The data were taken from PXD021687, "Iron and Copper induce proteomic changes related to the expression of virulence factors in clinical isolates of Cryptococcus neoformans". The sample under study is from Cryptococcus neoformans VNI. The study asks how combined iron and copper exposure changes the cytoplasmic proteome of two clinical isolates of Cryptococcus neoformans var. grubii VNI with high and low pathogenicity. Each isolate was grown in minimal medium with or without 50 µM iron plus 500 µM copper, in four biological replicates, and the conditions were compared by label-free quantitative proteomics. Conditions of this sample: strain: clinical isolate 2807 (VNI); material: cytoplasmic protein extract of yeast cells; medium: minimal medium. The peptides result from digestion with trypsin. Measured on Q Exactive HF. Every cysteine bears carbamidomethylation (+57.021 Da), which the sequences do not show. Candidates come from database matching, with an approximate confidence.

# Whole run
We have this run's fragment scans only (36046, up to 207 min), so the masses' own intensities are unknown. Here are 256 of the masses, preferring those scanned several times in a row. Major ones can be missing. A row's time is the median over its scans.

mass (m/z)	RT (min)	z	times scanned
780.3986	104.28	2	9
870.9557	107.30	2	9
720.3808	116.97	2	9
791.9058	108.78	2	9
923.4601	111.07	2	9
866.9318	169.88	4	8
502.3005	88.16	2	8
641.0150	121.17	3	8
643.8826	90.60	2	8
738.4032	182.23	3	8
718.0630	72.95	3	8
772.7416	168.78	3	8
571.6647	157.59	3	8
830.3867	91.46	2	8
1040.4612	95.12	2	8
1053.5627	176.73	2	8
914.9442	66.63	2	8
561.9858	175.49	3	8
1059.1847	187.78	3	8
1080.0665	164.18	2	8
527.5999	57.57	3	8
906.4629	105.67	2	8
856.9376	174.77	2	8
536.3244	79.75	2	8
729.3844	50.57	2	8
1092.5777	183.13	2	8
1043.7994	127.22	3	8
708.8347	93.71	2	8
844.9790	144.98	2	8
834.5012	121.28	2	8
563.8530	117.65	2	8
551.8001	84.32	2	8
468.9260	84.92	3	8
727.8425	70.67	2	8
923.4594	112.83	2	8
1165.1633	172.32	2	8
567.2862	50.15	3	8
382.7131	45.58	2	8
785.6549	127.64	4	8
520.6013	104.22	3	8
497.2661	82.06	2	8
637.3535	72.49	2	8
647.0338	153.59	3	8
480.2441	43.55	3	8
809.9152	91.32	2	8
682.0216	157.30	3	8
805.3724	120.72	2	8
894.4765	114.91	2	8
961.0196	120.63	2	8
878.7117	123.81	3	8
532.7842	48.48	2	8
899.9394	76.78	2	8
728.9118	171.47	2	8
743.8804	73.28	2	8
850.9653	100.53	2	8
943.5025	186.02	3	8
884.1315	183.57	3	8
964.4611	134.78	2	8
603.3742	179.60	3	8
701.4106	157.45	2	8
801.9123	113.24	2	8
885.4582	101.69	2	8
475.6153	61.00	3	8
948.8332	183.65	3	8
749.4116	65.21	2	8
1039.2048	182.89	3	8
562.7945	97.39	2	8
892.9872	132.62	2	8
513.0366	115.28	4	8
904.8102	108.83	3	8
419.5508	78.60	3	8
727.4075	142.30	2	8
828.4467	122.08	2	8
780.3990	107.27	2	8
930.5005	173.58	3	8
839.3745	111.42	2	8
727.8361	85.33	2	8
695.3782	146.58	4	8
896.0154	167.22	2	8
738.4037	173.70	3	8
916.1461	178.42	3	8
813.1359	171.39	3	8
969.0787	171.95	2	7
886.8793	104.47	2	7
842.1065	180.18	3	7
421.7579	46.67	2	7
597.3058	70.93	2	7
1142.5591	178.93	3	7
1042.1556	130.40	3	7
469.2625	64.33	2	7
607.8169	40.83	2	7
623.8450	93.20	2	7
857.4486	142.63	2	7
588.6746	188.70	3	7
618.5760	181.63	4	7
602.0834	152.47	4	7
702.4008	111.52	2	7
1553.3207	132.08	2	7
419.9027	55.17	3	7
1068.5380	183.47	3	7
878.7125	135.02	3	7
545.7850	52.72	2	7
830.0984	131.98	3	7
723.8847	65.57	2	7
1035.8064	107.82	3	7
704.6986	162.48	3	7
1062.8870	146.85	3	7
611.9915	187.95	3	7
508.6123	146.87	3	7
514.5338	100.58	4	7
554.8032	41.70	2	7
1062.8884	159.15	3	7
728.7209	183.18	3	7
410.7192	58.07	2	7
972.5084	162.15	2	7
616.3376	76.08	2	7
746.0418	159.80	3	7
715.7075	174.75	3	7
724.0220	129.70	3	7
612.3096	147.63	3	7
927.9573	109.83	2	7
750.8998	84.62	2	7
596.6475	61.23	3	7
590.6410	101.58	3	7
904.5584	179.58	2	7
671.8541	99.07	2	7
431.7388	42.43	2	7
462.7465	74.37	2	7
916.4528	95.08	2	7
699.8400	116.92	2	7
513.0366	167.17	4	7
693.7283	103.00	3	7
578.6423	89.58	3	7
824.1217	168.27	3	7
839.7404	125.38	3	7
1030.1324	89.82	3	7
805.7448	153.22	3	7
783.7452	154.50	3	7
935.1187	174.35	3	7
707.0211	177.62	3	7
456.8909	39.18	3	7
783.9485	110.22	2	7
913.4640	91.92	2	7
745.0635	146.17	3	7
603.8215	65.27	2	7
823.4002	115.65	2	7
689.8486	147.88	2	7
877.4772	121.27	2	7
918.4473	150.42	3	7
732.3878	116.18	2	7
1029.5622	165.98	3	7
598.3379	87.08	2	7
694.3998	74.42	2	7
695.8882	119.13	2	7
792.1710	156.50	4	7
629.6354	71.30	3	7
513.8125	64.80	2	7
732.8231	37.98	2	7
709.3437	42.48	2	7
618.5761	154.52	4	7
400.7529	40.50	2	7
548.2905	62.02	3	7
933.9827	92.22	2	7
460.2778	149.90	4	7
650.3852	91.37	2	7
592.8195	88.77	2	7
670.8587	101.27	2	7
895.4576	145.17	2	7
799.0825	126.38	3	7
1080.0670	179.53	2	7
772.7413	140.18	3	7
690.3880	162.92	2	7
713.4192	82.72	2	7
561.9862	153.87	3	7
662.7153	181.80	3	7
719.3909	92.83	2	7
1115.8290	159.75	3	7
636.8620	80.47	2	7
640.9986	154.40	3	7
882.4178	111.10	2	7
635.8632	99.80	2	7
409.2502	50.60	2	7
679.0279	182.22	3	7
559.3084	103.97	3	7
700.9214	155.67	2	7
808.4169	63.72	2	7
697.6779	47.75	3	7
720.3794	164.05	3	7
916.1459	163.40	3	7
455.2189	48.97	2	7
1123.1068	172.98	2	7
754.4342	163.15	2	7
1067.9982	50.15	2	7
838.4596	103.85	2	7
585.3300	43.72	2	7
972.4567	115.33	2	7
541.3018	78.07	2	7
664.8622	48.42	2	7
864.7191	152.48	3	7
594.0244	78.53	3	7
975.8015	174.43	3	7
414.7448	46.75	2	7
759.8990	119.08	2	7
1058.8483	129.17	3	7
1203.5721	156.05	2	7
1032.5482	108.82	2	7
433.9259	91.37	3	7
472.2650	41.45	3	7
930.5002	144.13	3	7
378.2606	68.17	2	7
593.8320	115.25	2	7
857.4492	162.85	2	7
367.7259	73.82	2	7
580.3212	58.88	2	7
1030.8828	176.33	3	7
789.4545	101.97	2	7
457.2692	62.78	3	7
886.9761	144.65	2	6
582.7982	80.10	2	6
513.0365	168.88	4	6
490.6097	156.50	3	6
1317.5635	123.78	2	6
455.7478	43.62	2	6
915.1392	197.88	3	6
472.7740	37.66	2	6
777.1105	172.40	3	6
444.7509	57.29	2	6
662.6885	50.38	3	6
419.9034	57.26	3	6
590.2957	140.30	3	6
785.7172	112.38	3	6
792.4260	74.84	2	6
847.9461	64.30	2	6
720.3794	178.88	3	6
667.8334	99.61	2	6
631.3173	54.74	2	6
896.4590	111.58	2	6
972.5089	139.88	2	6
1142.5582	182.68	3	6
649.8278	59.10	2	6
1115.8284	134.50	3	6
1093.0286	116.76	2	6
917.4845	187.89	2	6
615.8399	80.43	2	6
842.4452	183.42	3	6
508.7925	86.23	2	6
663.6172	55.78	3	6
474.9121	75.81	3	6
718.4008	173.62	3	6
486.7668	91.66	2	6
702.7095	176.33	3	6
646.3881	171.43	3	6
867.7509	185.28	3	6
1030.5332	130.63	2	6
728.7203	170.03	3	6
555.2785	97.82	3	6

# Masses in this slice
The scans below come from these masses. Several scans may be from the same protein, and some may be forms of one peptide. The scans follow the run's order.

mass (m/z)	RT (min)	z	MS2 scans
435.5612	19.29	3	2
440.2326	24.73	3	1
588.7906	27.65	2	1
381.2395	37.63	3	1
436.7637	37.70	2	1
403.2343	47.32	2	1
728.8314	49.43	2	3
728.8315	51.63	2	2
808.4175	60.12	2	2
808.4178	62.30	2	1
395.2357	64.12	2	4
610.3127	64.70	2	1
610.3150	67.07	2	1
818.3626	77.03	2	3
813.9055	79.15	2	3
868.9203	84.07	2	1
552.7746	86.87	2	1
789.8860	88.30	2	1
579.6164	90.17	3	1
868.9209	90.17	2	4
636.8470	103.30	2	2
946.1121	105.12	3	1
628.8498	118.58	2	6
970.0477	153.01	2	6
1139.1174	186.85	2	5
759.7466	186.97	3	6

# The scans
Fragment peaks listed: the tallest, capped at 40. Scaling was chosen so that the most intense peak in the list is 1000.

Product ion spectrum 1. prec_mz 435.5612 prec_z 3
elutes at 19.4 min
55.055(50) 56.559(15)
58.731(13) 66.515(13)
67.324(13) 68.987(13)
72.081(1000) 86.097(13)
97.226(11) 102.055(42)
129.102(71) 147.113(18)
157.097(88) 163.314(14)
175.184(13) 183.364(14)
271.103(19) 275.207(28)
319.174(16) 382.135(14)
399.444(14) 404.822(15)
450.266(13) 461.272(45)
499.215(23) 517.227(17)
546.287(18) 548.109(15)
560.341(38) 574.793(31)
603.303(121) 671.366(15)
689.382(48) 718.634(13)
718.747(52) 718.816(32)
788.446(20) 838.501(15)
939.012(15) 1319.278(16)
Rank 1: VGGSSEVEVGEKK
Chance of being right: 99%
Close rivals: -
Interpreted peaks: 72.081 is immonium V | 603.303 is y12²⁺ | 157.097 is b2 | 129.102 is a2 | 689.382 is y6 | 461.272 is y4 | 102.055 is immonium E | 560.341 is y5 | 574.793 is y11²⁺ | 275.207 is y2 | 499.215 is b6-H2O | 788.446 is y7 | 546.287 is y10²⁺ | 147.113 is y1 | 517.227 is b6 | 671.366 is y6-H2O

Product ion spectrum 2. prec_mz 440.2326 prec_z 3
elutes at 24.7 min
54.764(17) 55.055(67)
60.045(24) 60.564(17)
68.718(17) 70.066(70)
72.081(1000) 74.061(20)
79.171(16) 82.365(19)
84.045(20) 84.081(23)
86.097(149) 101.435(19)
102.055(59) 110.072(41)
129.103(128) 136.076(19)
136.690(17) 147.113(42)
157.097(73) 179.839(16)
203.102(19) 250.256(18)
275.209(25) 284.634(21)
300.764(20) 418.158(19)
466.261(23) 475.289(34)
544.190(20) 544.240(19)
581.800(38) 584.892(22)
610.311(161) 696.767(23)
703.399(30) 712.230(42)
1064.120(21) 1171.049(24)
Compared with scan 1, the neutral mass is about 14.01 Da heavier. Recurring here: scan 1's b2, y1 and y2. Moved by the same mass, divided by the ion's charge: that scan's y4 to 475.289, y6 to 703.399, y11²⁺ to 581.800, y12²⁺ to 610.311.
Rank 1: VGGSSEVEVGE[Methyl]KK
Chance of being right: 85%
Close rivals: other, probability 15%
Interpreted peaks: 72.081 is immonium V | 610.311 is y12²⁺ | 129.103 is a2 | 157.097 is b2 | 102.055 is immonium E | 147.113 is y1 | 581.800 is y11²⁺ | 475.289 is y4 | 703.399 is y6 | 275.209 is y2 | 60.045 is immonium S | 466.261 is y8²⁺ | 84.081 is immonium K-NH3 | 84.045 is immonium E-H2O | 74.061 is y1²⁺

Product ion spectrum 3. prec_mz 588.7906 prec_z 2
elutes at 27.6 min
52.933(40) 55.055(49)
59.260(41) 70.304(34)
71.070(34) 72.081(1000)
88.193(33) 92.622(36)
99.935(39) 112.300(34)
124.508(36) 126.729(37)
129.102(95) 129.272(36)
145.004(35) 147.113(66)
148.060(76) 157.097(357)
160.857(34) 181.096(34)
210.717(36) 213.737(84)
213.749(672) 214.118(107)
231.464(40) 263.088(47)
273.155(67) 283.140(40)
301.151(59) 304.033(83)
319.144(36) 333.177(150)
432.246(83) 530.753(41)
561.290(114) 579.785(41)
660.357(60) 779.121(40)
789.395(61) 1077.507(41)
Against scan 1, this peptide measures about 128.10 Da lighter. Shared peaks include that scan's b2 and y1. Shifted by that mass: that scan's y4 to 333.177 (y3 here), y5 to 432.246 (y4 here), y6 to 561.290 (y5 here), y7 to 660.357 (y6 here).
Rank 1: VGGSSEVEVGEK
Chance of being right: 99%
Close rivals: -
Interpreted peaks: 72.081 is immonium V | 157.097 is b2 | 333.177 is y3 | 561.290 is y5 | 214.118 is b3 | 129.102 is a2 | 432.246 is y4 | 273.155 is a4 | 147.113 is y1 | 789.395 is y7 | 660.357 is y6 | 301.151 is b4 | 579.785 is prec-H2O²⁺ | 1077.507 is y11 | 283.140 is b4-H2O

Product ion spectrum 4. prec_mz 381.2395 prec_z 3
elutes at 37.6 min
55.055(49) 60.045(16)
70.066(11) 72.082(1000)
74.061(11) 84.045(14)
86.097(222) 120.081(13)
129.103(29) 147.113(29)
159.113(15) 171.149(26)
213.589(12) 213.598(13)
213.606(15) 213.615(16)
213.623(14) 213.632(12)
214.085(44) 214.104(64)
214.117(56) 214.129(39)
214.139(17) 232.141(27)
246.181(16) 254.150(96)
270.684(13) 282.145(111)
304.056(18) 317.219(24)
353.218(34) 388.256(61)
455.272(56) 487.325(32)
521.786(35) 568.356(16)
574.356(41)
Rank 1: LRGQLSVAAVK
Chance of being right: 99%
Close rivals: -
Interpreted peaks: 72.082 is immonium V | 86.097 is immonium L/I | 388.256 is y4 | 455.272 is b4 | 574.356 is y6 | 214.129 is RG internal | 487.325 is y5 | 129.103 is y1-H2O | 147.113 is y1 | 317.219 is y3 | 246.181 is y2 | 60.045 is immonium S | 568.356 is b5 | 159.113 is y3²⁺ | 84.045 is immonium Q-NH3 | 74.061 is y1²⁺

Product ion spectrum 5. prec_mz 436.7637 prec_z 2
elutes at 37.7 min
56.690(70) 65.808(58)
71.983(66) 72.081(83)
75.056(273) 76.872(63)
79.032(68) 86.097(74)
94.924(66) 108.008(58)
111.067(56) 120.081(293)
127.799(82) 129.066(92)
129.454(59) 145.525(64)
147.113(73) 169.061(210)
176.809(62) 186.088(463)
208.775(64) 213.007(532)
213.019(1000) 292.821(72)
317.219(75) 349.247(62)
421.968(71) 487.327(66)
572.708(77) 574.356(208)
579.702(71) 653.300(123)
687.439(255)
Against scan 4, this peptide measures about 269.18 Da lighter. The peaks in common include that scan's y1, y3, y5 and y6. Moved by the same mass: that scan's b4 to 186.088 (b2 here).
Rank 1: GQLSVAAVK
Chance of being right: 99%
Close rivals: -
Interpreted peaks: 186.088 is b2 | 687.439 is y7 | 169.061 is b2-NH3 | 574.356 is y6 | 72.081 is immonium V | 317.219 is y3 | 86.097 is immonium L/I | 147.113 is y1 | 487.327 is y5

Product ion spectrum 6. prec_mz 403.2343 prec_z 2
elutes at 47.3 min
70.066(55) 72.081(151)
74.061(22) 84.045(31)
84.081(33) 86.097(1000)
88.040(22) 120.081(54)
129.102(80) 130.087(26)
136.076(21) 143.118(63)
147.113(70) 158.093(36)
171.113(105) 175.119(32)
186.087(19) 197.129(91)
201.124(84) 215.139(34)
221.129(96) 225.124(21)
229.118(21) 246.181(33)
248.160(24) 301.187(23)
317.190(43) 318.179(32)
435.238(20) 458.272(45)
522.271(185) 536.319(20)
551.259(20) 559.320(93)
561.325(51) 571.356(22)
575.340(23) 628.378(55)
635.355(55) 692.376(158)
Rank 1: LGISM[Oxidation]IR
Chance of being right: 99%
Close rivals: -
Interpreted peaks: 86.097 is immonium L/I | 522.271 is y4 | 692.376 is y6 | 171.113 is b2 | 201.124 is IS internal | 143.118 is a2 | 635.355 is y5 | 628.378 is y6-CH4SO | 458.272 is y4-CH4SO | 158.093 is y1-NH3 | 318.179 is y5²⁺ | 175.119 is y1 | 571.356 is y5-CH4SO | 435.238 is y3

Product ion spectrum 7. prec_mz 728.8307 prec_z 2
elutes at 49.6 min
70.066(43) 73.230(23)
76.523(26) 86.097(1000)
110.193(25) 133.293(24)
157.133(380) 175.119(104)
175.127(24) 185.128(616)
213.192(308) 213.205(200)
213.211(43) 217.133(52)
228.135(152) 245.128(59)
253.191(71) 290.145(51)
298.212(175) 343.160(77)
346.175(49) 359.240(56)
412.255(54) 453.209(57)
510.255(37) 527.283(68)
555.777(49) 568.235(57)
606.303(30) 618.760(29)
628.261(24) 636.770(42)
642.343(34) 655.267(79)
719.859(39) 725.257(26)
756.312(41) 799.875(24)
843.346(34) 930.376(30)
Rank 1: ALINDSSTSDYDR
Chance of being right: 99%
Close rivals: -
Interpreted peaks: 86.097 is immonium L/I | 185.128 is b2 | 157.133 is a2 | 298.212 is b3 | 228.135 is IN internal | 175.119 is y1 | 655.267 is y5 | 343.160 is IND internal | 527.283 is b5 | 568.235 is y4 | 453.209 is y3 | 412.255 is b4 | 290.145 is y2 | 636.770 is y11²⁺ | 756.312 is y6 | 510.255 is b5-NH3 | 843.346 is y7 | 930.376 is y8 | 628.261 is y11-NH3²⁺

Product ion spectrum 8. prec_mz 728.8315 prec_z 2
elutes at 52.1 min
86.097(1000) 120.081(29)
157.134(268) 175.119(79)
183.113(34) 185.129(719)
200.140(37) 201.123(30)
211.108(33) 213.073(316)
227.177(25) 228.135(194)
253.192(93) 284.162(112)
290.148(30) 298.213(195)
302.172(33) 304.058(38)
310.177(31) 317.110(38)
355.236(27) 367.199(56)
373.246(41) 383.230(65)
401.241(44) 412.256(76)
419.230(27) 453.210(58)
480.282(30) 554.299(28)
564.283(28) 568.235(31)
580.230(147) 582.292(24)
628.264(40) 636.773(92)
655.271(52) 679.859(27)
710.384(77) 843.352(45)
Same precursor as scan 7, but 2 min later. The peaks in common include scan 7's b4, y1, y2, y3, y4, y5, y7 and y11²⁺.
Rank 1: ALINDSSTSDYDR
Chance of being right: 99%
Close rivals: -
Interpreted peaks: 86.097 is immonium L/I | 185.129 is b2 | 157.134 is a2 | 298.213 is b3 | 228.135 is IN internal | 580.230 is y10²⁺ | 636.773 is y11²⁺ | 175.119 is y1 | 412.256 is b4 | 453.210 is y3 | 655.271 is y5 | 843.352 is y7 | 628.264 is y11-NH3²⁺ | 317.110 is NDS internal | 200.140 is IN-CO internal | 568.235 is y4 | 290.148 is y2 | 227.177 is LI internal

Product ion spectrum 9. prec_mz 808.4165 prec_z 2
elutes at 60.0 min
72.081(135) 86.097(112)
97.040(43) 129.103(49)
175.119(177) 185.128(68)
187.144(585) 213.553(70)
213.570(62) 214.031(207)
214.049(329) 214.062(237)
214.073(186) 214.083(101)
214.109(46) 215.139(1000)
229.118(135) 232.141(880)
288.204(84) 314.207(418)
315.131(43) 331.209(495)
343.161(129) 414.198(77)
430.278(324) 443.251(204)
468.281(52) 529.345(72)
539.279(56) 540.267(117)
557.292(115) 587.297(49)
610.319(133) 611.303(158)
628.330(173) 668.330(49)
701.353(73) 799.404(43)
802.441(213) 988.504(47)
Rank 1: TIVENAGEEGSVVVGR
Chance of being right: 99%
Close rivals: -
Interpreted peaks: 215.139 is b2 | 232.141 is y2 | 187.144 is a2 | 331.209 is y3 | 314.207 is b3 | 430.278 is y4 | 802.441 is y8 | 443.251 is b4 | 175.119 is y1 | 628.330 is b6 | 611.303 is b6-NH3 | 229.118 is VE internal | 72.081 is immonium V | 610.319 is b6-H2O | 343.161 is VEN internal | 540.267 is b5-NH3 | 557.292 is b5 | 86.097 is immonium L/I | 414.198 is VENA internal | 701.353 is y14²⁺ | 529.345 is y5 | 539.279 is b5-H2O | 587.297 is y12²⁺ | 668.330 is b7-NH3 | 988.504 is y10 | 315.131 is ENA internal

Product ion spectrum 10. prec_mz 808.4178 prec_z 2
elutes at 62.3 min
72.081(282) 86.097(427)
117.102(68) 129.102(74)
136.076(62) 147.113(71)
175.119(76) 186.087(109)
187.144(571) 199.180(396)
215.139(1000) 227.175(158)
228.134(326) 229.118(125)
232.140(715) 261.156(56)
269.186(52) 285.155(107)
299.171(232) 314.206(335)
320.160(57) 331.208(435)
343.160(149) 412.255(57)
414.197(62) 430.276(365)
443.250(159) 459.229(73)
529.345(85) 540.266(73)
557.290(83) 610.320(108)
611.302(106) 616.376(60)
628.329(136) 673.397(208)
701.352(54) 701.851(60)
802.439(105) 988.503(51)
Same precursor as scan 9, but 2 min later. Recurring here: that scan's y1, y2, y3, y4, y5, y8, y10 and y14²⁺.
Rank 1: TIVENAGEEGSVVVGR
Chance of being right: 99%
Close rivals: -
Interpreted peaks: 215.139 is b2 | 232.140 is y2 | 187.144 is a2 | 331.208 is y3 | 86.097 is immonium L/I | 430.276 is y4 | 314.206 is b3 | 72.081 is immonium V | 673.397 is y7 | 443.250 is b4 | 343.160 is VEN internal | 628.329 is b6 | 229.118 is VE internal | 186.087 is NA internal | 610.320 is b6-H2O | 611.302 is b6-NH3 | 802.439 is y8 | 529.345 is y5 | 557.290 is b5 | 175.119 is y1 | 540.266 is b5-NH3 | 414.197 is VENA internal | 701.851 is y14²⁺+i | 616.376 is y6 | 701.352 is y14²⁺ | 988.503 is y10

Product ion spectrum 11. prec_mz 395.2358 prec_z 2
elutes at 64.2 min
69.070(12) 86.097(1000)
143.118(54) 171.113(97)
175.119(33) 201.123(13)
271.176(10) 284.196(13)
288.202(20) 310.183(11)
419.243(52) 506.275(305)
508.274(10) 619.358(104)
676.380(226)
Against scan 6, this peptide measures about 16.00 Da lighter. The peaks in common include scan 6's b2 and y1. Shifted by that mass, divided by the ion's charge: that scan's y3 to 419.243, y4 to 506.275, y5 to 619.358, y5²⁺ to 310.183, y6 to 676.380.
Rank 1: LGISMIR
Chance of being right: 99%
Close rivals: -
Interpreted peaks: 86.097 is immonium L/I | 506.275 is y4 | 676.380 is y6 | 619.358 is y5 | 171.113 is b2 | 143.118 is a2 | 419.243 is y3 | 175.119 is y1 | 288.202 is y2 | 284.196 is b3 | 201.123 is IS internal | 310.183 is y5²⁺ | 271.176 is y2-NH3

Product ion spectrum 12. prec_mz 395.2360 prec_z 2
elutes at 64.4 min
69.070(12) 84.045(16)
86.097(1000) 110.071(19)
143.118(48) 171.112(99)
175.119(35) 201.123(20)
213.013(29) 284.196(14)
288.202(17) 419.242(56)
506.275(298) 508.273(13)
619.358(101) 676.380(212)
The same precursor as scan 11 and at about the same time. Shared peaks include that scan's b2, b3, y1, y2, y3, y4, y5 and y6.
Rank 1: LGISMIR
Chance of being right: 99%
Close rivals: -
Interpreted peaks: 86.097 is immonium L/I | 506.275 is y4 | 676.380 is y6 | 619.358 is y5 | 171.112 is b2 | 419.242 is y3 | 143.118 is a2 | 175.119 is y1 | 201.123 is IS internal | 288.202 is y2 | 284.196 is b3

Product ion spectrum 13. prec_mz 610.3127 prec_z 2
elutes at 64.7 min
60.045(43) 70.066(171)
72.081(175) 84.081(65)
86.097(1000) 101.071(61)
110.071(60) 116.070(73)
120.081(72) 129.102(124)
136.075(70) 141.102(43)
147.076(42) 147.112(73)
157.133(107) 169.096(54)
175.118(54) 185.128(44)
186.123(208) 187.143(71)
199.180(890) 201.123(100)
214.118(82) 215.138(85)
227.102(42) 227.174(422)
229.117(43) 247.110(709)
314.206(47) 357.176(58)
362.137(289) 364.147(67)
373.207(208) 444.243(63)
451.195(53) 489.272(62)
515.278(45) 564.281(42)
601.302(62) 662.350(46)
Rank 1: LLSDEFAAPEK
Chance of being right: 99%
Close rivals: -
Interpreted peaks: 86.097 is immonium L/I | 199.180 is a2 | 227.174 is b2 | 373.207 is y3 | 70.066 is immonium P | 129.102 is y1-H2O | 201.123 is LS internal | 147.112 is y1 | 120.081 is immonium F | 84.081 is immonium K-NH3 | 444.243 is y4 | 601.302 is prec-H2O²⁺ | 169.096 is AP internal | 314.206 is b3 | 662.350 is y6 | 515.278 is y5 | 60.045 is immonium S | 141.102 is AP-CO internal | 227.102 is PE internal

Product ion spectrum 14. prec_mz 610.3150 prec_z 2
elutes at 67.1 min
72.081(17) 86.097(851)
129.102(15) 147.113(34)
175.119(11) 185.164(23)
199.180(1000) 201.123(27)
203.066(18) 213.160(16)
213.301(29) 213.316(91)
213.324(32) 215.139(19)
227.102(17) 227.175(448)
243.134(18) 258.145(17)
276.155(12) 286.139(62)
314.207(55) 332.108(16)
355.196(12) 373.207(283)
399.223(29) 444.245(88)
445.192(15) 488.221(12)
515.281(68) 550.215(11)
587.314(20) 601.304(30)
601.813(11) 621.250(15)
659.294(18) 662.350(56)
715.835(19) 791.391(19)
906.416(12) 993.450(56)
Same precursor as scan 13, but 2 min later. Shared peaks include that scan's b2, b3, y1, y3, y4, y5 and y6.
Rank 1: LLSDEFAAPEK
Chance of being right: 99%
Close rivals: -
Interpreted peaks: 199.180 is a2 | 86.097 is immonium L/I | 227.175 is b2 | 373.207 is y3 | 444.245 is y4 | 515.281 is y5 | 993.450 is y9 | 662.350 is y6 | 314.207 is b3 | 147.113 is y1 | 601.304 is prec-H2O²⁺ | 201.123 is LS internal | 791.391 is y7 | 203.066 is SD internal | 227.102 is PE internal | 258.145 is y5²⁺ | 332.108 is SDE internal | 445.192 is LSDE internal | 129.102 is y1-H2O | 276.155 is y2 | 355.196 is y3-H2O | 488.221 is y9-H2O²⁺ | 906.416 is y8

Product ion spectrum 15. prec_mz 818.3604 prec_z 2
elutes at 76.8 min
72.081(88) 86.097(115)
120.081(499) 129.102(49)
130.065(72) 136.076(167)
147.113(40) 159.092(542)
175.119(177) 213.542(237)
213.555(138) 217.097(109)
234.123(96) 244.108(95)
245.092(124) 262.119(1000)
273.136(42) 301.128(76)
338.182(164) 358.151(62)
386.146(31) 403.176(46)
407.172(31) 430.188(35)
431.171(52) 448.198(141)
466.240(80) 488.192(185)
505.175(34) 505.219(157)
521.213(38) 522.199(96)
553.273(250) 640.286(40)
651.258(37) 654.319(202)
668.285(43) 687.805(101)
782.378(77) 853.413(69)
Rank 1: FNWGYDAQTSQYR
Chance of being right: 99%
Close rivals: -
Interpreted peaks: 262.119 is b2 | 159.092 is immonium W | 120.081 is immonium F | 553.273 is y4 | 654.319 is y5 | 488.192 is b4-NH3 | 175.119 is y1 | 136.076 is immonium Y | 338.182 is y2 | 505.219 is b4 | 448.198 is b3 | 245.092 is b2-NH3 | 687.805 is y11²⁺ | 234.123 is a2 | 522.199 is WGYD internal | 244.108 is b2-H2O | 466.240 is y3 | 782.378 is y6 | 301.128 is NW internal | 853.413 is y7 | 358.151 is NWG internal | 431.171 is b3-NH3 | 668.285 is b5 | 273.136 is NW-CO internal | 640.286 is a5 | 521.213 is NWGY internal | 651.258 is b5-NH3 | 430.188 is b3-H2O | 407.172 is WGY internal

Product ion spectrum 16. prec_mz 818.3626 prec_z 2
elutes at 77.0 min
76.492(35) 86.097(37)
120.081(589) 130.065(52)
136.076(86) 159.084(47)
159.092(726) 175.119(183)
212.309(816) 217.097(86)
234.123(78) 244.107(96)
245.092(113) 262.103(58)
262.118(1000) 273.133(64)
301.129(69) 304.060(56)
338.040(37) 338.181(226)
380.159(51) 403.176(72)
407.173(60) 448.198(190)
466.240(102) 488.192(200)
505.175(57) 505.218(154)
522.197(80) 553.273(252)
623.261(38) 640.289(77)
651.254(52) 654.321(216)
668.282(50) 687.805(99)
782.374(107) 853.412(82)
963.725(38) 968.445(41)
The same precursor as scan 15 and at about the same time. The peaks in common include that scan's y1, y2, y3, y4, y5, y6, y7 and y11²⁺.
Rank 1: FNWGYDAQTSQYR
Chance of being right: 99%
Close rivals: -
Interpreted peaks: 262.118 is b2 | 159.092 is immonium W | 120.081 is immonium F | 553.273 is y4 | 338.181 is y2 | 654.321 is y5 | 488.192 is b4-NH3 | 448.198 is b3 | 175.119 is y1 | 505.218 is b4 | 245.092 is b2-NH3 | 782.374 is y6 | 466.240 is y3 | 687.805 is y11²⁺ | 244.107 is b2-H2O | 136.076 is immonium Y | 853.412 is y7 | 522.197 is WGYD internal | 234.123 is a2 | 640.289 is a5 | 301.129 is NW internal | 273.133 is NW-CO internal | 407.173 is WGY internal | 651.254 is b5-NH3 | 668.282 is b5 | 968.445 is y8

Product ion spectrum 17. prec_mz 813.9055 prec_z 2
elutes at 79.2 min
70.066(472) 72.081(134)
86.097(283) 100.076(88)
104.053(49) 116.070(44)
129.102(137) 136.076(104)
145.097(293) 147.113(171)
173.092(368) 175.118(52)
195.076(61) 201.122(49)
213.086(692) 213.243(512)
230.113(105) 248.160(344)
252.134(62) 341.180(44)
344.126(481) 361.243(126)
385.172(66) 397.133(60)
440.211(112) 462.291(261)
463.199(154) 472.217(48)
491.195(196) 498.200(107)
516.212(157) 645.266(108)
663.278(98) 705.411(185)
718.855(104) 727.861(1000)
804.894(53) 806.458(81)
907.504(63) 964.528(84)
Rank 1: ATPDMFGTTGSVTITK
Chance of being right: 99%
Close rivals: -
Interpreted peaks: 727.861 is y14²⁺ | 213.086 is PD internal | 344.126 is PDM internal | 70.066 is immonium P | 173.092 is b2 | 248.160 is y2 | 145.097 is a2 | 86.097 is immonium L/I | 462.291 is y4 | 491.195 is PDMF internal | 705.411 is y7 | 147.113 is y1 | 516.212 is b5 | 129.102 is y1-H2O | 72.081 is immonium V | 361.243 is y3 | 645.266 is b6-H2O | 498.200 is b5-H2O | 718.855 is y14-H2O²⁺ | 663.278 is b6 | 964.528 is y10 | 806.458 is y8 | 385.172 is b4 | 907.504 is y9 | 252.134 is b3-H2O | 804.894 is prec-H2O²⁺ | 201.122 is VT internal | 104.053 is immonium M

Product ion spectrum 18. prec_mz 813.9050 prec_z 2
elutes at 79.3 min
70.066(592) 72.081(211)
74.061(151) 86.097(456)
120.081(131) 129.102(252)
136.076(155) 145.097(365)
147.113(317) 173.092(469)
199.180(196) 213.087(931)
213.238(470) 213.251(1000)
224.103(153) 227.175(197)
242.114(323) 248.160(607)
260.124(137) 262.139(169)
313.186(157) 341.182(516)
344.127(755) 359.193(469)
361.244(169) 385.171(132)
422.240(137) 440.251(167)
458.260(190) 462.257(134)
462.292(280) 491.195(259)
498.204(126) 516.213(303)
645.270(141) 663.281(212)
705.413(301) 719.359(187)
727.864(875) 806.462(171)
Same precursor as scan 17 and at about the same time. Recurring here: that scan's b6, y1, y2, y3, y4, y7, y8 and y14²⁺.
Rank 1: ATPDMFGTTGSVTITK
Chance of being right: 99%
Close rivals: -
Interpreted peaks: 213.087 is PD internal | 727.864 is y14²⁺ | 344.127 is PDM internal | 248.160 is y2 | 70.066 is immonium P | 173.092 is b2 | 86.097 is immonium L/I | 145.097 is a2 | 242.114 is GTT-H2O internal | 147.113 is y1 | 516.213 is b5 | 705.413 is y7 | 462.292 is y4 | 491.195 is PDMF internal | 129.102 is y1-H2O | 663.281 is b6 | 72.081 is immonium V | 806.462 is y8 | 361.244 is y3 | 74.061 is immonium T | 645.270 is b6-H2O | 260.124 is GTT internal | 385.171 is b4 | 120.081 is immonium F | 498.204 is b5-H2O

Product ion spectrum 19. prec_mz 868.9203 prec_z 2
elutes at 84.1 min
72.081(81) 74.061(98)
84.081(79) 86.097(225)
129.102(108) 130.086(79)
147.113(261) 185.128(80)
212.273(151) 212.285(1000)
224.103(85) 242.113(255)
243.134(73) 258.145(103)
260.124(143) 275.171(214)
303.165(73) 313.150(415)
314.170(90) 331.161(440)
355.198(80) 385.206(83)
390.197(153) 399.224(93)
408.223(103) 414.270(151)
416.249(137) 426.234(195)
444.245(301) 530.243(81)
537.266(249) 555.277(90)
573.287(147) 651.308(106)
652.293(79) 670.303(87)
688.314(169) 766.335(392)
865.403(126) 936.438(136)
Rank 1: ASTALEDIAVDNFDQK
Chance of being right: 99%
Close rivals: -
Interpreted peaks: 331.161 is b4 | 313.150 is b4-H2O | 766.335 is y6 | 444.245 is b5 | 147.113 is y1 | 242.113 is b3-H2O | 537.266 is y4 | 86.097 is immonium L/I | 275.171 is y2 | 426.234 is b5-H2O | 688.314 is b7 | 390.197 is y3 | 573.287 is b6 | 260.124 is b3 | 416.249 is a5 | 936.438 is y8 | 865.403 is y7 | 129.102 is y1-H2O | 651.308 is y5 | 258.145 is y2-NH3 | 74.061 is immonium T | 399.224 is DIAV internal | 555.277 is b6-H2O | 314.170 is ALE internal | 670.303 is b7-H2O | 72.081 is immonium V | 185.128 is AL internal | 130.086 is y1-NH3 | 84.081 is immonium K-NH3 | 243.134 is LE internal | 303.165 is a4

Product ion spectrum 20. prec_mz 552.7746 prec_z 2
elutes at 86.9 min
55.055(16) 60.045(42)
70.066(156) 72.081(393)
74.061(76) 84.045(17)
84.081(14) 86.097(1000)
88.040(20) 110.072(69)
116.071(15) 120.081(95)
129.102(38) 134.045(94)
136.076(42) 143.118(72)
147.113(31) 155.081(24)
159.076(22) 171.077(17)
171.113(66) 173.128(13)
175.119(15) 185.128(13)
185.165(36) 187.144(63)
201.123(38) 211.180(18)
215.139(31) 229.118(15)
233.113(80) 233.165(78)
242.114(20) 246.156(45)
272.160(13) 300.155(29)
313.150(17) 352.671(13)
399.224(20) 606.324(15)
Rank 1: unidentified

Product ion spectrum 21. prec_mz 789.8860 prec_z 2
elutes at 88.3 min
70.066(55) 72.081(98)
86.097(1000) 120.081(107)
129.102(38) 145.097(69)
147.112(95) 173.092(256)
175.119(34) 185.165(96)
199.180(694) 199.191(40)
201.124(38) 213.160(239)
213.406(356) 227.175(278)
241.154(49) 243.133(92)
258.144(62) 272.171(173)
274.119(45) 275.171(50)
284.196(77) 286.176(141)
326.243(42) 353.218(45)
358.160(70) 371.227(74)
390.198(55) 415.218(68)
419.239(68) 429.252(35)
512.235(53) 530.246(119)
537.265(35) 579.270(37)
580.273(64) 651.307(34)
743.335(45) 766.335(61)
Against scan 19, the neutral mass is about 158.07 Da lighter. The peaks in common include that scan's y1, y2, y3, y4, y5 and y6. Shifted by that mass: that scan's b4 to 173.092 (b2 here), b5 to 286.176 (b3 here), b6 to 415.218 (b4 here), b7 to 530.246 (b5 here).
Rank 1: TALEDIAVDNFDQK
Chance of being right: 99%
Close rivals: -
Interpreted peaks: 86.097 is immonium L/I | 173.092 is b2 | 286.176 is b3 | 530.246 is b5 | 120.081 is immonium F | 72.081 is immonium V | 147.112 is y1 | 243.133 is LE internal | 284.196 is IAV internal | 358.160 is LED internal | 145.097 is a2 | 415.218 is b4 | 258.144 is y2-NH3 | 766.335 is y6 | 390.198 is y3 | 512.235 is b5-H2O | 275.171 is y2 | 129.102 is y1-H2O | 537.265 is y4 | 651.307 is y5

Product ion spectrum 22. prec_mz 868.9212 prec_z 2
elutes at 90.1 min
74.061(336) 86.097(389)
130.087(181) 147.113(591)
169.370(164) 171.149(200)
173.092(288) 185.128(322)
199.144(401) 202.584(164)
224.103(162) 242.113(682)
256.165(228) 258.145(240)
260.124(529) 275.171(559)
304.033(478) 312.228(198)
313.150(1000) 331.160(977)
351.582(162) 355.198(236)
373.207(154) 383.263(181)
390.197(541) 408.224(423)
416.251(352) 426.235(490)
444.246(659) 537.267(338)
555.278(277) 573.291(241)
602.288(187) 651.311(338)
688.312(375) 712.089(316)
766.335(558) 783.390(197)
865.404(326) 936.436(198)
The same precursor as scan 19, but 6 min later. The peaks in common include that scan's y1, y2, y3, y4, y5, y6, y7 and y8.
Rank 1: ASTALEDIAVDNFDQK
Chance of being right: 99%
Close rivals: -
Interpreted peaks: 313.150 is b4-H2O | 331.160 is b4 | 242.113 is b3-H2O | 444.246 is b5 | 147.113 is y1 | 275.171 is y2 | 766.335 is y6 | 390.197 is y3 | 260.124 is b3 | 426.235 is b5-H2O | 86.097 is immonium L/I | 688.312 is b7 | 416.251 is a5 | 537.267 is y4 | 651.311 is y5 | 74.061 is immonium T | 865.404 is y7 | 185.128 is AL internal | 173.092 is TA internal | 555.278 is b6-H2O | 573.291 is b6 | 258.145 is y2-NH3 | 936.436 is y8 | 783.390 is b8-H2O | 130.087 is y1-NH3 | 373.207 is STAL internal

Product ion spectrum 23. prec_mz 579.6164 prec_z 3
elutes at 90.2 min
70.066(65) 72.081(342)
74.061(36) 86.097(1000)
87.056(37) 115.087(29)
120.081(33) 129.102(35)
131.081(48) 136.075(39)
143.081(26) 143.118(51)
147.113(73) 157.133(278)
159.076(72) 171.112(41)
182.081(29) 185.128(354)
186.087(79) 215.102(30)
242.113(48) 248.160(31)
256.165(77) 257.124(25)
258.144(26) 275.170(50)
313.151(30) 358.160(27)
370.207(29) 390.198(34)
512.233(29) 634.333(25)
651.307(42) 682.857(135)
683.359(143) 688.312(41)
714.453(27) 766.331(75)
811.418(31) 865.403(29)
Same neutral mass as scan 22, at another charge and at about the same time. Recurring here: scan 22's b7, y1, y2, y3, y5, y6 and y7.
Rank 1: ASTALEDIAVDNFDQK
Chance of being right: 99%
Close rivals: -
Interpreted peaks: 86.097 is immonium L/I | 185.128 is AL internal | 72.081 is immonium V | 157.133 is AL-CO internal | 766.331 is y6 | 147.113 is y1 | 159.076 is b2 | 143.118 is AV-CO internal | 275.170 is y2 | 242.113 is b3-H2O | 131.081 is a2 | 651.307 is y5 | 171.112 is AV internal | 688.312 is b7 | 87.056 is immonium N | 74.061 is y1²⁺ | 129.102 is y1-H2O | 390.198 is y3 | 120.081 is immonium F | 215.102 is VD internal | 313.151 is b4-H2O | 865.403 is y7 | 358.160 is LED internal | 258.144 is y2-NH3

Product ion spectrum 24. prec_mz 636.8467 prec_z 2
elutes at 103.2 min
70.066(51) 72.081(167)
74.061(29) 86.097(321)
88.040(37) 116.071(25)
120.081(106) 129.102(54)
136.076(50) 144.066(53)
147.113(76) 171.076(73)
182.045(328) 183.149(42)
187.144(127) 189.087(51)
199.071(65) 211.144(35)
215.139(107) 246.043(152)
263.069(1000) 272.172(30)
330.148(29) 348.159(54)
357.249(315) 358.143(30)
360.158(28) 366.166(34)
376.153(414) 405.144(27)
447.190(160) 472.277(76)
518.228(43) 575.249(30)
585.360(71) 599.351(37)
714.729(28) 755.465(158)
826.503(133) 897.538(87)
Rank 1: DM[Oxidation]IAAGILDPLK
Chance of being right: 99%
Close rivals: -
Interpreted peaks: 263.069 is b2 | 376.153 is b3 | 86.097 is immonium L/I | 357.249 is y3 | 447.190 is b4 | 755.465 is y7 | 826.503 is y8 | 897.538 is y9 | 147.113 is y1 | 472.277 is y4 | 585.360 is y5 | 199.071 is b2-CH4SO | 348.159 is a3 | 129.102 is y1-H2O | 70.066 is immonium P | 518.228 is b5 | 183.149 is PL-CO internal | 88.040 is a1 | 211.144 is PL internal | 358.143 is b3-H2O | 575.249 is b6

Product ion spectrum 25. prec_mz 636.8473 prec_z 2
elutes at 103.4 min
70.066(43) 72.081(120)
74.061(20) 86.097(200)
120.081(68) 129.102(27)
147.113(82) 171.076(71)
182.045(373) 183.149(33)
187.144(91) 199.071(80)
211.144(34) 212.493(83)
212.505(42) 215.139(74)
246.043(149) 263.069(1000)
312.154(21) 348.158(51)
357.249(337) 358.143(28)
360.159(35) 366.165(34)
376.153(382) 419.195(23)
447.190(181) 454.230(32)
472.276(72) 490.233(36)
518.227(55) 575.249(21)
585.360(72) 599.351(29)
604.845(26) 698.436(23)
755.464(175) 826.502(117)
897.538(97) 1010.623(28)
Same precursor as scan 24 and at about the same time. Shared peaks include scan 24's b6, y1, y3, y4, y5, y7, y8 and y9.
Rank 1: DM[Oxidation]IAAGILDPLK
Chance of being right: 99%
Close rivals: -
Interpreted peaks: 263.069 is b2 | 376.153 is b3 | 357.249 is y3 | 86.097 is immonium L/I | 447.190 is b4 | 755.464 is y7 | 826.502 is y8 | 897.538 is y9 | 147.113 is y1 | 199.071 is b2-CH4SO | 585.360 is y5 | 472.276 is y4 | 518.227 is b5 | 348.158 is a3 | 70.066 is immonium P | 490.233 is a5 | 211.144 is PL internal | 183.149 is PL-CO internal | 454.230 is b5-CH4SO | 358.143 is b3-H2O | 1010.623 is y10 | 129.102 is y1-H2O | 604.845 is prec-CH4SO²⁺ | 419.195 is a4 | 698.436 is y6 | 575.249 is b6 | 312.154 is b3-CH4SO

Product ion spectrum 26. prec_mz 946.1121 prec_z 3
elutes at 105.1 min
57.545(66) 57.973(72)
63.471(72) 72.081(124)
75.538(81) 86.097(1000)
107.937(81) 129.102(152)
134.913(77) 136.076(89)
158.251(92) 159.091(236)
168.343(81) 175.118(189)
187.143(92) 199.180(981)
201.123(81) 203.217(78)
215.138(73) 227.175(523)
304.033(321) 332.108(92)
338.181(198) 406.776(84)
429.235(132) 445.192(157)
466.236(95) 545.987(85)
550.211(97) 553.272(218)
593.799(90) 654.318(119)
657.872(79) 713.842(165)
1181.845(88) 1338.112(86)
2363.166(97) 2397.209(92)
Against scan 16, this peptide measures about 1200.60 Da heavier. Recurring here: that scan's y1, y2, y3, y4 and y5.
Rank 1: LLSDEFAAPEKFNWGYDAQTSQYR
Chance of being right: 90%
Close rivals: -
Interpreted peaks: 86.097 is immonium L/I | 199.180 is a2 | 227.175 is b2 | 159.091 is immonium W | 553.272 is y4 | 338.181 is y2 | 175.118 is y1 | 445.192 is LSDE internal | 429.235 is b4 | 654.318 is y5 | 466.236 is y3 | 332.108 is SDE internal | 136.076 is immonium Y | 201.123 is LS internal

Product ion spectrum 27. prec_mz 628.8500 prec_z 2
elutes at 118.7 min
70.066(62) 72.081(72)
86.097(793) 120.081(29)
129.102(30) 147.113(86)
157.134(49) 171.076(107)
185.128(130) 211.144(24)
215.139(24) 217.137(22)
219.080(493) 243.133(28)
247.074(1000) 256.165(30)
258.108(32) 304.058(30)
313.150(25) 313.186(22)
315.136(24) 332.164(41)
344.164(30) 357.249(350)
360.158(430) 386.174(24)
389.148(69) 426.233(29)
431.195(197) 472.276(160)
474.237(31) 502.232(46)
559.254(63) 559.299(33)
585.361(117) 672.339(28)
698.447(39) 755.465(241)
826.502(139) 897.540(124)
Relative to scan 24, this peptide measures about 15.99 Da lighter. Shared peaks include that scan's y1, y3, y4, y5, y7, y8 and y9. Moved by the same mass: scan 24's b2 to 247.074, b3 to 360.158, b4 to 431.195, b5 to 502.232, b6 to 559.254.
Rank 1: DMIAAGILDPLK
Chance of being right: 99%
Close rivals: -
Interpreted peaks: 247.074 is b2 | 86.097 is immonium L/I | 219.080 is a2 | 360.158 is b3 | 357.249 is y3 | 755.465 is y7 | 431.195 is b4 | 472.276 is y4 | 826.502 is y8 | 185.128 is IA internal | 897.540 is y9 | 585.361 is y5 | 147.113 is y1 | 559.254 is b6 | 70.066 is immonium P | 157.134 is IA-CO internal | 502.232 is b5 | 332.164 is a3 | 698.447 is y6 | 474.237 is a5 | 129.102 is y1-H2O | 256.165 is IAA internal | 672.339 is b7 | 211.144 is PL internal | 313.186 is IAAG internal

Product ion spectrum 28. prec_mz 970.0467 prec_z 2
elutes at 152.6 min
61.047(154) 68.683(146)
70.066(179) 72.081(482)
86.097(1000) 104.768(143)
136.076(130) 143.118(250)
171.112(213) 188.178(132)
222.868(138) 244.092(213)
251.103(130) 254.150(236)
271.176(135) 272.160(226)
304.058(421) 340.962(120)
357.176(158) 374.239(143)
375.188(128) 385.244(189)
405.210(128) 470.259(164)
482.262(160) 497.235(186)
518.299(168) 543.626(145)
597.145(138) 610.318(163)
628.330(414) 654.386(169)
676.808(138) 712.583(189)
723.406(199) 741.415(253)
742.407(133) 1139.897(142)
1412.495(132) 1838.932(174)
Rank 1: ISALQDILPSLEIAAQTR
Chance of being right: 60%
Close rivals: other, probability 40%
Interpreted peaks: 86.097 is immonium L/I | 628.330 is b6 | 741.415 is b7 | 254.150 is b3-H2O | 272.160 is b3 | 723.406 is b7-H2O | 385.244 is b4 | 70.066 is immonium P | 470.259 is LQDI internal | 610.318 is b6-H2O | 357.176 is LQD internal

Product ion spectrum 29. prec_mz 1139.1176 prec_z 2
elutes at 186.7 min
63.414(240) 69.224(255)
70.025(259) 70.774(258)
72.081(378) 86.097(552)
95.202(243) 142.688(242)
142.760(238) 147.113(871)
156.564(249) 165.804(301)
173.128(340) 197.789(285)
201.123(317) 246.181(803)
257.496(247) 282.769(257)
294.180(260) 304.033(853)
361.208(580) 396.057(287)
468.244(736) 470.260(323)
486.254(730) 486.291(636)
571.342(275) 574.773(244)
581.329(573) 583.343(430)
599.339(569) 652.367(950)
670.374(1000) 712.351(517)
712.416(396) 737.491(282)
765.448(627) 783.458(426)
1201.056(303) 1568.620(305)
Rank 1: SILGDIAILTGGTVFTDELDVK
Chance of being right: 90%
Close rivals: -
Interpreted peaks: 670.374 is b7 | 652.367 is b7-H2O | 147.113 is y1 | 246.181 is y2 | 468.244 is b5-H2O | 486.254 is b5 | 765.448 is b8-H2O | 361.208 is y3 | 581.329 is b6-H2O | 599.339 is b6 | 86.097 is immonium L/I | 783.458 is b8 | 72.081 is immonium V | 173.128 is a2 | 201.123 is b2 | 571.342 is a6

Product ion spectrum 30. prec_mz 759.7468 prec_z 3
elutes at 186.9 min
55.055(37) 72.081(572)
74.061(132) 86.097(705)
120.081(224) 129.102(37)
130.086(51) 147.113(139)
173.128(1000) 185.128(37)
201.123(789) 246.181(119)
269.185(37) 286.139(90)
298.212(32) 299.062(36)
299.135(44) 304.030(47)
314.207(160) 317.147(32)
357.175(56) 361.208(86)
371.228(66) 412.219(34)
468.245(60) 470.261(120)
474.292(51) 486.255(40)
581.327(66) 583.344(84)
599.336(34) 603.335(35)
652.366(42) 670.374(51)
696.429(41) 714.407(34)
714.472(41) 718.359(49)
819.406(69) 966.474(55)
The same neutral mass as scan 29, in a different charge state and at about the same time. The peaks in common include that scan's b2, b5, b6, b7, y1, y2 and y3.
Rank 1: SILGDIAILTGGTVFTDELDVK
Chance of being right: 99%
Close rivals: -
Interpreted peaks: 173.128 is a2 | 201.123 is b2 | 86.097 is immonium L/I | 72.081 is immonium V | 120.081 is immonium F | 314.207 is b3 | 147.113 is y1 | 74.061 is y1²⁺ | 246.181 is y2 | 286.139 is LGD internal | 361.208 is y3 | 819.406 is y7 | 581.327 is b6-H2O | 371.228 is b4 | 468.245 is b5-H2O | 357.175 is GDIA internal | 966.474 is y8 | 474.292 is y4 | 130.086 is y1-NH3 | 670.374 is b7 | 718.359 is y6 | 652.366 is b7-H2O | 486.255 is b5 | 185.128 is IA internal | 129.102 is y1-H2O | 603.335 is y5 | 599.336 is b6 | 317.147 is TGGT internal | 298.212 is IAI internal

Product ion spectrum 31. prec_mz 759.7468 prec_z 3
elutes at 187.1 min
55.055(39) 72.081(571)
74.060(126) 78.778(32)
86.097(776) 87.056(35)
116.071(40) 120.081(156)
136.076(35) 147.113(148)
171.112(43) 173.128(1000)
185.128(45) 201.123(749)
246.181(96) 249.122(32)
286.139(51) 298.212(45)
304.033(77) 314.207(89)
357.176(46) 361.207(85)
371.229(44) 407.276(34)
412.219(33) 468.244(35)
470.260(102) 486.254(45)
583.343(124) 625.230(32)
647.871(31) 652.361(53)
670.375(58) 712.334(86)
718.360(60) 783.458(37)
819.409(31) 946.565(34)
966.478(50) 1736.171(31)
Same precursor as scan 30 and at about the same time. Recurring here: scan 30's b7, y1, y1²⁺, y2, y3, y6, y7 and y8.
Rank 1: SILGDIAILTGGTVFTDELDVK
Chance of being right: 99%
Close rivals: -
Interpreted peaks: 173.128 is a2 | 86.097 is immonium L/I | 201.123 is b2 | 72.081 is immonium V | 120.081 is immonium F | 147.113 is y1 | 74.060 is y1²⁺ | 246.181 is y2 | 314.207 is b3 | 361.207 is y3 | 718.360 is y6 | 670.375 is b7 | 652.361 is b7-H2O | 286.139 is LGD internal | 966.478 is y8 | 357.176 is GDIA internal | 486.254 is b5 | 298.212 is IAI internal | 185.128 is IA internal | 371.229 is b4 | 171.112 is LG internal | 783.458 is b8 | 468.244 is b5-H2O | 249.122 is FT internal | 819.409 is y7

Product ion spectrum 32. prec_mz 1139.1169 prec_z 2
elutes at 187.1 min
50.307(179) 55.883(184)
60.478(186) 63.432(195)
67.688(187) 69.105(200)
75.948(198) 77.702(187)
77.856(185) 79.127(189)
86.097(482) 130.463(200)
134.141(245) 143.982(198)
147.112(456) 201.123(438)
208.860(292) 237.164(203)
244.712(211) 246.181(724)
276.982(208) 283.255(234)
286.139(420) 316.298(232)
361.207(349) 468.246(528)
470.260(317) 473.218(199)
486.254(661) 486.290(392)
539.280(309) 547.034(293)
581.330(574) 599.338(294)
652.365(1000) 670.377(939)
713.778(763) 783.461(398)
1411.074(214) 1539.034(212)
The same neutral mass as scan 30, in a different charge state and at about the same time. Shared peaks include scan 30's b2, b5, b6, b7, y1, y2 and y3.
Rank 1: SILGDIAILTGGTVFTDELDVK
Chance of being right: 90%
Close rivals: -
Interpreted peaks: 652.365 is b7-H2O | 670.377 is b7 | 246.181 is y2 | 486.254 is b5 | 581.330 is b6-H2O | 468.246 is b5-H2O | 86.097 is immonium L/I | 147.112 is y1 | 201.123 is b2 | 286.139 is LGD internal | 783.461 is b8 | 361.207 is y3 | 599.338 is b6

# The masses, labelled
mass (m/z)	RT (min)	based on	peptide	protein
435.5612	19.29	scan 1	VGGSSEVEVGEKK	Hsp60-like protein (J9VJ21)
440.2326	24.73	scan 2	VGGSSEVEVGE[Methyl]KK	Hsp60-like protein (J9VJ21)
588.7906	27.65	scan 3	VGGSSEVEVGEK	Hsp60-like protein (J9VJ21)
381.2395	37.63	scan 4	LRGQLSVAAVK	Hsp60-like protein (J9VJ21)
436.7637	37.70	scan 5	GQLSVAAVK	Hsp60-like protein (J9VJ21)
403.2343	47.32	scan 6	LGISM[Oxidation]IR	Hsp60-like protein (J9VJ21)
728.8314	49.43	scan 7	ALINDSSTSDYDR	Hsp60-like protein (J9VJ21)
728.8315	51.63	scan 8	ALINDSSTSDYDR	Hsp60-like protein (J9VJ21)
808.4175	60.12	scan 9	TIVENAGEEGSVVVGR	Hsp60-like protein (J9VJ21)
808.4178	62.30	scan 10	TIVENAGEEGSVVVGR	Hsp60-like protein (J9VJ21)
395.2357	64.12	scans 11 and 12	LGISMIR	Hsp60-like protein (J9VJ21)
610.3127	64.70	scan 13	LLSDEFAAPEK	Hsp60-like protein (J9VJ21)
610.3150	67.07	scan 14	LLSDEFAAPEK	Hsp60-like protein (J9VJ21)
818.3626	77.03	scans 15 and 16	FNWGYDAQTSQYR	Hsp60-like protein (J9VJ21)
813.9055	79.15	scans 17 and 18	ATPDMFGTTGSVTITK	Hsp60-like protein (J9VJ21)
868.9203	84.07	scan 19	ASTALEDIAVDNFDQK	Hsp60-like protein (J9VJ21)
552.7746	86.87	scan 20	unassigned	-
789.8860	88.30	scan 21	TALEDIAVDNFDQK	Hsp60-like protein (J9VJ21)
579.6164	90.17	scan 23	ASTALEDIAVDNFDQK	Hsp60-like protein (J9VJ21)
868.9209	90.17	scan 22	ASTALEDIAVDNFDQK	Hsp60-like protein (J9VJ21)
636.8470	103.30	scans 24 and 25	DM[Oxidation]IAAGILDPLK	Hsp60-like protein (J9VJ21)
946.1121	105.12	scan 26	LLSDEFAAPEKFNWGYDAQTSQYR	Hsp60-like protein (J9VJ21)
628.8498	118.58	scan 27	DMIAAGILDPLK	Hsp60-like protein (J9VJ21)
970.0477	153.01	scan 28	ISALQDILPSLEIAAQTR (uncertain)	Hsp60-like protein (J9VJ21), if the peptide is right
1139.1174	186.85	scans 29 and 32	SILGDIAILTGGTVFTDELDVK	Hsp60-like protein (J9VJ21)
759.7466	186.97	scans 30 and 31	SILGDIAILTGGTVFTDELDVK	Hsp60-like protein (J9VJ21)

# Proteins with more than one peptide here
- Scans 1, 2, 3, 4, 5, 6, 7, 8, 9, 10, 11, 12, 13, 14, 15, 16, 17, 18, 19, 21, 22, 23, 24, 25, 26, 27, 29, 30, 31 and 32: 15 peptides of Hsp60-like protein (CNAG_03891, J9VJ21). These scans cover residues 293-303, 313-334, 338-353, 377-389, 408-420, 449-471 and 480-531 of its 581 residues. Scan 28 may belong here too.